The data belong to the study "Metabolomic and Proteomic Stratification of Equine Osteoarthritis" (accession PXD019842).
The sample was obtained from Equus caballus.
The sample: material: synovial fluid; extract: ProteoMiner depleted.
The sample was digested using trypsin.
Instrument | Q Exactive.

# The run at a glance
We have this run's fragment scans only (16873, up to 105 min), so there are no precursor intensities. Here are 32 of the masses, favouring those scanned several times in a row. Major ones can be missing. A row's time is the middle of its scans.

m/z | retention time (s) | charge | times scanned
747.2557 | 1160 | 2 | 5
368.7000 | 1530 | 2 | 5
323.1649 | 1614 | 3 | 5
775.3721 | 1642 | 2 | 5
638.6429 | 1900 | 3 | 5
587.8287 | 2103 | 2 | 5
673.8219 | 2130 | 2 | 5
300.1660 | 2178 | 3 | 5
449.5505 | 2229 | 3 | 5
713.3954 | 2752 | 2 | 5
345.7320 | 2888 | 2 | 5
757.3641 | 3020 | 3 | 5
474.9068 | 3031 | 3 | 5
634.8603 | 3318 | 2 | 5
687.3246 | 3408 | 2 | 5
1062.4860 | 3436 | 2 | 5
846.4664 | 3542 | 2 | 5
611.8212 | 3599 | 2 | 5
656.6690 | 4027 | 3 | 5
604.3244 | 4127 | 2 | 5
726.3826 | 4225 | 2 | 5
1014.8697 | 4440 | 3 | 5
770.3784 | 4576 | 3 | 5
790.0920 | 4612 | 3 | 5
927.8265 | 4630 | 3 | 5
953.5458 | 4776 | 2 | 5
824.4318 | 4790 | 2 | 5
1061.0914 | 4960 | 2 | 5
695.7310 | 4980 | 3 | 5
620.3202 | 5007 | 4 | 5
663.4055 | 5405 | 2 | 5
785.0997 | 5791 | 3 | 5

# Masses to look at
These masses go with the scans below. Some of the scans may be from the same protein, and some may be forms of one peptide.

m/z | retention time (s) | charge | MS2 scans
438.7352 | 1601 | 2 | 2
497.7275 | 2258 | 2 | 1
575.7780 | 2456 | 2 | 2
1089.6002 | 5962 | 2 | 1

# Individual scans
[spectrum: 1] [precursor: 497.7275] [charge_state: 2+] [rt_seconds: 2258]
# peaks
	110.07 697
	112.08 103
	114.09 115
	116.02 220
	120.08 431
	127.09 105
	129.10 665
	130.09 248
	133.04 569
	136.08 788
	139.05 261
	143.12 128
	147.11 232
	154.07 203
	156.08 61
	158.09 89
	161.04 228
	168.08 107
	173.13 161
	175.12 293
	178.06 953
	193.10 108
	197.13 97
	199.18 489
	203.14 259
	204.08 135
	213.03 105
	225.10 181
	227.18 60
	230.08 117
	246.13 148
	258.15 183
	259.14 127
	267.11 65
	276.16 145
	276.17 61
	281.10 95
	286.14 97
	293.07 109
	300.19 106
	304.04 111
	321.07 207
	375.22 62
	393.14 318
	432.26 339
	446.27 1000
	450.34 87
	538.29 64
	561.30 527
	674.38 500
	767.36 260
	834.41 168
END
Peak labels:
175.12  y(1)+ +R
276.17  y(2)+ +T
446.27  y(4)+ +GL
561.30  y(5)+ +D
674.38  y(6)+ +L
834.41  y(7)+ +C(cam)
321.07  b(2)+ +C(cam)C(cam)
158.09  y(1)-NH3+
259.14  y(2)-NH3+
133.04  a(1)+
293.07  a(2)+
286.14  LDG internal
Proposed sequence: C(cam)C(cam)LDGLTR
ID confidence: 0.99

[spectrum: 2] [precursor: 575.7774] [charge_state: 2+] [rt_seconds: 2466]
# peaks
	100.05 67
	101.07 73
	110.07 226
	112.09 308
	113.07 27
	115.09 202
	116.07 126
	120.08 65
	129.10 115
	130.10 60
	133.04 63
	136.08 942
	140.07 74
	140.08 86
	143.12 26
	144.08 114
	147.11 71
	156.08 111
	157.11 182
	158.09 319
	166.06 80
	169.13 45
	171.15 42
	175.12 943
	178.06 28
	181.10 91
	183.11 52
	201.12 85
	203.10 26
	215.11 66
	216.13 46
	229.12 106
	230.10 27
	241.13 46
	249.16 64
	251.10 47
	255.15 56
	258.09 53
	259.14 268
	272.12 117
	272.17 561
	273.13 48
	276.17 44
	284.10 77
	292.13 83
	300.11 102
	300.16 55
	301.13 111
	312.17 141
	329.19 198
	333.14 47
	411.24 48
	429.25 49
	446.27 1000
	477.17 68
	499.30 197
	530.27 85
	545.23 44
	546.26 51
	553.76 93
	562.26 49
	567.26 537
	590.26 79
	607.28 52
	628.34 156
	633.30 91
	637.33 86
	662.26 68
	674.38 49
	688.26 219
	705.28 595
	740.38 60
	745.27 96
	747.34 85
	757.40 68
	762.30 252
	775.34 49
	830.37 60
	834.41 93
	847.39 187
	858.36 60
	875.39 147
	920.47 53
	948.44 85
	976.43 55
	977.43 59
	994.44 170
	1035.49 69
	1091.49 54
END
Compared with scan 1, this peptide measures about 156.10 Da heavier. Recurring here: scan 1's y(1)+, y(2)+, y(4)+, y(6)+ and y(7)+. Shifted by that mass: that scan's b(2)+ to 477.17 (b(3)+ here).
Peak labels:
175.12  y(1)+ +R
276.17  y(2)+ +T
446.27  y(4)+ +GL
674.38  y(6)+ +LD
834.41  y(7)+ +C(cam)
994.44  y(8)+ +C(cam)
477.17  b(3)+ +RC(cam)C(cam)
590.26  b(4)+ +L
705.28  b(5)+ +D
762.30  b(6)+ +G
875.39  b(7)+ +L
976.43  b(8)+ +T
157.11  y(1)-H2O+
158.09  y(1)-NH3+
259.14  y(2)-NH3+
429.25  y(4)-NH3+
977.43  y(8)-NH3+
300.11  b(2)-NH3+
688.26  b(5)-NH3+
745.27  b(6)-NH3+
858.36  b(7)-NH3+
562.26  a(4)+
847.39  a(7)+
948.44  a(8)+
567.26  precursor-NH3++
201.12  LD-CO internal
229.12  LD internal
112.09  imm(R-NH3)
133.04  imm(C(cam))
Proposed sequence: RC(cam)C(cam)LDGLTR
ID confidence: 0.99

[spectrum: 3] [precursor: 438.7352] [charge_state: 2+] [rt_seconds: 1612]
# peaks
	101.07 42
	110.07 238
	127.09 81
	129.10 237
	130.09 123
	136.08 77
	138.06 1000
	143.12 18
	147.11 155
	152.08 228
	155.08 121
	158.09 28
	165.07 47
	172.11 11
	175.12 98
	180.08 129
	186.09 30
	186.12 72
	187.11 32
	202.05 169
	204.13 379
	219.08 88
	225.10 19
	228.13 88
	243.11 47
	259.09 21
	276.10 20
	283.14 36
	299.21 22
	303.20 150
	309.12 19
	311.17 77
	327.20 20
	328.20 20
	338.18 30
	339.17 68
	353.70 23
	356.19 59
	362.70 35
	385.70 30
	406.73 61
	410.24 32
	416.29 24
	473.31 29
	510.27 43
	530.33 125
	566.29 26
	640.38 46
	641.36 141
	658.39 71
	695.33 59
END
Peak labels:
147.11  y(1)+ +K
204.13  y(2)+ +G
303.20  y(3)+ +V
416.29  y(4)+ +L
473.31  y(5)+ +G
530.33  y(6)+ +G
658.39  y(7)+ +Q
219.08  b(2)+ +AM(ox)
129.10  y(1)-H2O+
130.09  y(1)-NH3+
186.12  y(2)-H2O+
187.11  y(2)-NH3+
641.36  y(7)-NH3+
155.08  b(2)-CH4SO+
283.14  b(3)-CH4SO+
510.27  b(6)-CH4SO+
406.73  precursor-CH4SO++
228.13  GGL internal
243.11  QGG internal
327.20  GGLV internal
356.19  QGGL internal
101.07  imm(Q)
Proposed sequence: AM(ox)QGGLVGK
ID confidence: 0.99

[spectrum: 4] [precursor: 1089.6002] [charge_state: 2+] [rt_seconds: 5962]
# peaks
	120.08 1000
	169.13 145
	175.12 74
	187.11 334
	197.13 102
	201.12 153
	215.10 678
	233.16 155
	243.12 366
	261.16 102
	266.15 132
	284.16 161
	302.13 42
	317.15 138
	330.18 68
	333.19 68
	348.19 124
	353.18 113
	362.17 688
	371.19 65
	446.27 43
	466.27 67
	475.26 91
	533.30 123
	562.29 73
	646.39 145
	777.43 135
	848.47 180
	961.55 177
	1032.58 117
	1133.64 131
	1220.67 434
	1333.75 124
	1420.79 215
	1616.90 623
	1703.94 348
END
Peak labels:
175.12  y(1)+ +R
333.19  y(3)+ +GT
446.27  y(4)+ +L
533.30  y(5)+ +S
646.39  y(6)+ +L
777.43  y(7)+ +M
848.47  y(8)+ +A
961.55  y(9)+ +L
1032.58  y(10)+ +A
1133.64  y(11)+ +T
1220.67  y(12)+ +S
1333.75  y(13)+ +I
1420.79  y(14)+ +S
1616.90  y(16)+ +PV
1703.94  y(17)+ +S
215.10  b(2)+ +DV
362.17  b(3)+ +F
475.26  b(4)+ +I
562.29  b(5)+ +S
187.11  a(2)+
169.13  PV-CO internal
197.13  PV internal
201.12  IS internal
233.16  FI-CO internal
261.16  FI internal
266.15  SPV-H2O internal
284.16  SPV internal
330.18  FIS-H2O internal
348.19  FIS internal
371.19  SPVS internal
120.08  imm(F)
Proposed sequence: DVFISPVSISTALAMLSLGTR
ID confidence: 0.99

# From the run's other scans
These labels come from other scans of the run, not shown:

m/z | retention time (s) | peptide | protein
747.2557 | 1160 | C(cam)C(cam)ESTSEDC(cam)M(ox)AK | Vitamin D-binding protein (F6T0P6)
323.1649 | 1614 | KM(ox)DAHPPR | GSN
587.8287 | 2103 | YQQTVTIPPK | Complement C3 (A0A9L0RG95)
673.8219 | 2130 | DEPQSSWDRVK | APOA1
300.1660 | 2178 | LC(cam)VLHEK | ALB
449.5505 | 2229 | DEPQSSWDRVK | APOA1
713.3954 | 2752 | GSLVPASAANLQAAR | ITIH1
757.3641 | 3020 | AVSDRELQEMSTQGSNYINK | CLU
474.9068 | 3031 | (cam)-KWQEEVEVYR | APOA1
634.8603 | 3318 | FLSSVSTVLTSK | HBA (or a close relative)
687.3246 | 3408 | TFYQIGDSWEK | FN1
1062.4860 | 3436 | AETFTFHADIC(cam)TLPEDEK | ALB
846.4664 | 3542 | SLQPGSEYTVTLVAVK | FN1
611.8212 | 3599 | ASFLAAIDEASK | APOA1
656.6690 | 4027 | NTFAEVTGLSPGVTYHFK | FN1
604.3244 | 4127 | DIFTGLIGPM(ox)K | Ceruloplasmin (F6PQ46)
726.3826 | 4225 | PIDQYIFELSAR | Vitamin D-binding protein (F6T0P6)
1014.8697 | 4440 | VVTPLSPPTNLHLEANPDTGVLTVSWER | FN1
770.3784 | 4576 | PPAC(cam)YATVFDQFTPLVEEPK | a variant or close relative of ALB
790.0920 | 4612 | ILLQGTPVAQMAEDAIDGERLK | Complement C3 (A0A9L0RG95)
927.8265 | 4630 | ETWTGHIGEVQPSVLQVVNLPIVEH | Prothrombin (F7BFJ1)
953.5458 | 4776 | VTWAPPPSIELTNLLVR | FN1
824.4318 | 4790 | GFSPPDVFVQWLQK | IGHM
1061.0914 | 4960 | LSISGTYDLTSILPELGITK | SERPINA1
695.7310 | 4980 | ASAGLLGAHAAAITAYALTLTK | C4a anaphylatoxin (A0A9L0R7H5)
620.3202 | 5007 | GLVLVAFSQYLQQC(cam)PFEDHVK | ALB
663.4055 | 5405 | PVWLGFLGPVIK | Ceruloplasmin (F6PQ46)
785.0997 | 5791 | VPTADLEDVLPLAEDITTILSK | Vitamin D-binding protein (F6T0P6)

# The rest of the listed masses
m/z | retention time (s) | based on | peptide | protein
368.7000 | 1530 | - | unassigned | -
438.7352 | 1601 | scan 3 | AM(ox)QGGLVGK | C4a anaphylatoxin (A0A9L0R7H5)
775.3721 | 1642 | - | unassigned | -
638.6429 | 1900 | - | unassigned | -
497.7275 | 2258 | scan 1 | C(cam)C(cam)LDGLTR | C4a anaphylatoxin (A0A9L0R7H5)
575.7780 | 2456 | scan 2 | RC(cam)C(cam)LDGLTR | C4a anaphylatoxin (A0A9L0R7H5)
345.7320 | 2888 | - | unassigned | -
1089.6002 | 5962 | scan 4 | DVFISPVSISTALAMLSLGTR | SERPINA6

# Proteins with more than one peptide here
- Scans 1, 2 and 3: 3 peptides of C4a anaphylatoxin (LOC100059239, A0A9L0R7H5). These scans cover residues 701-709 and 1127-1135 of its 1744 residues.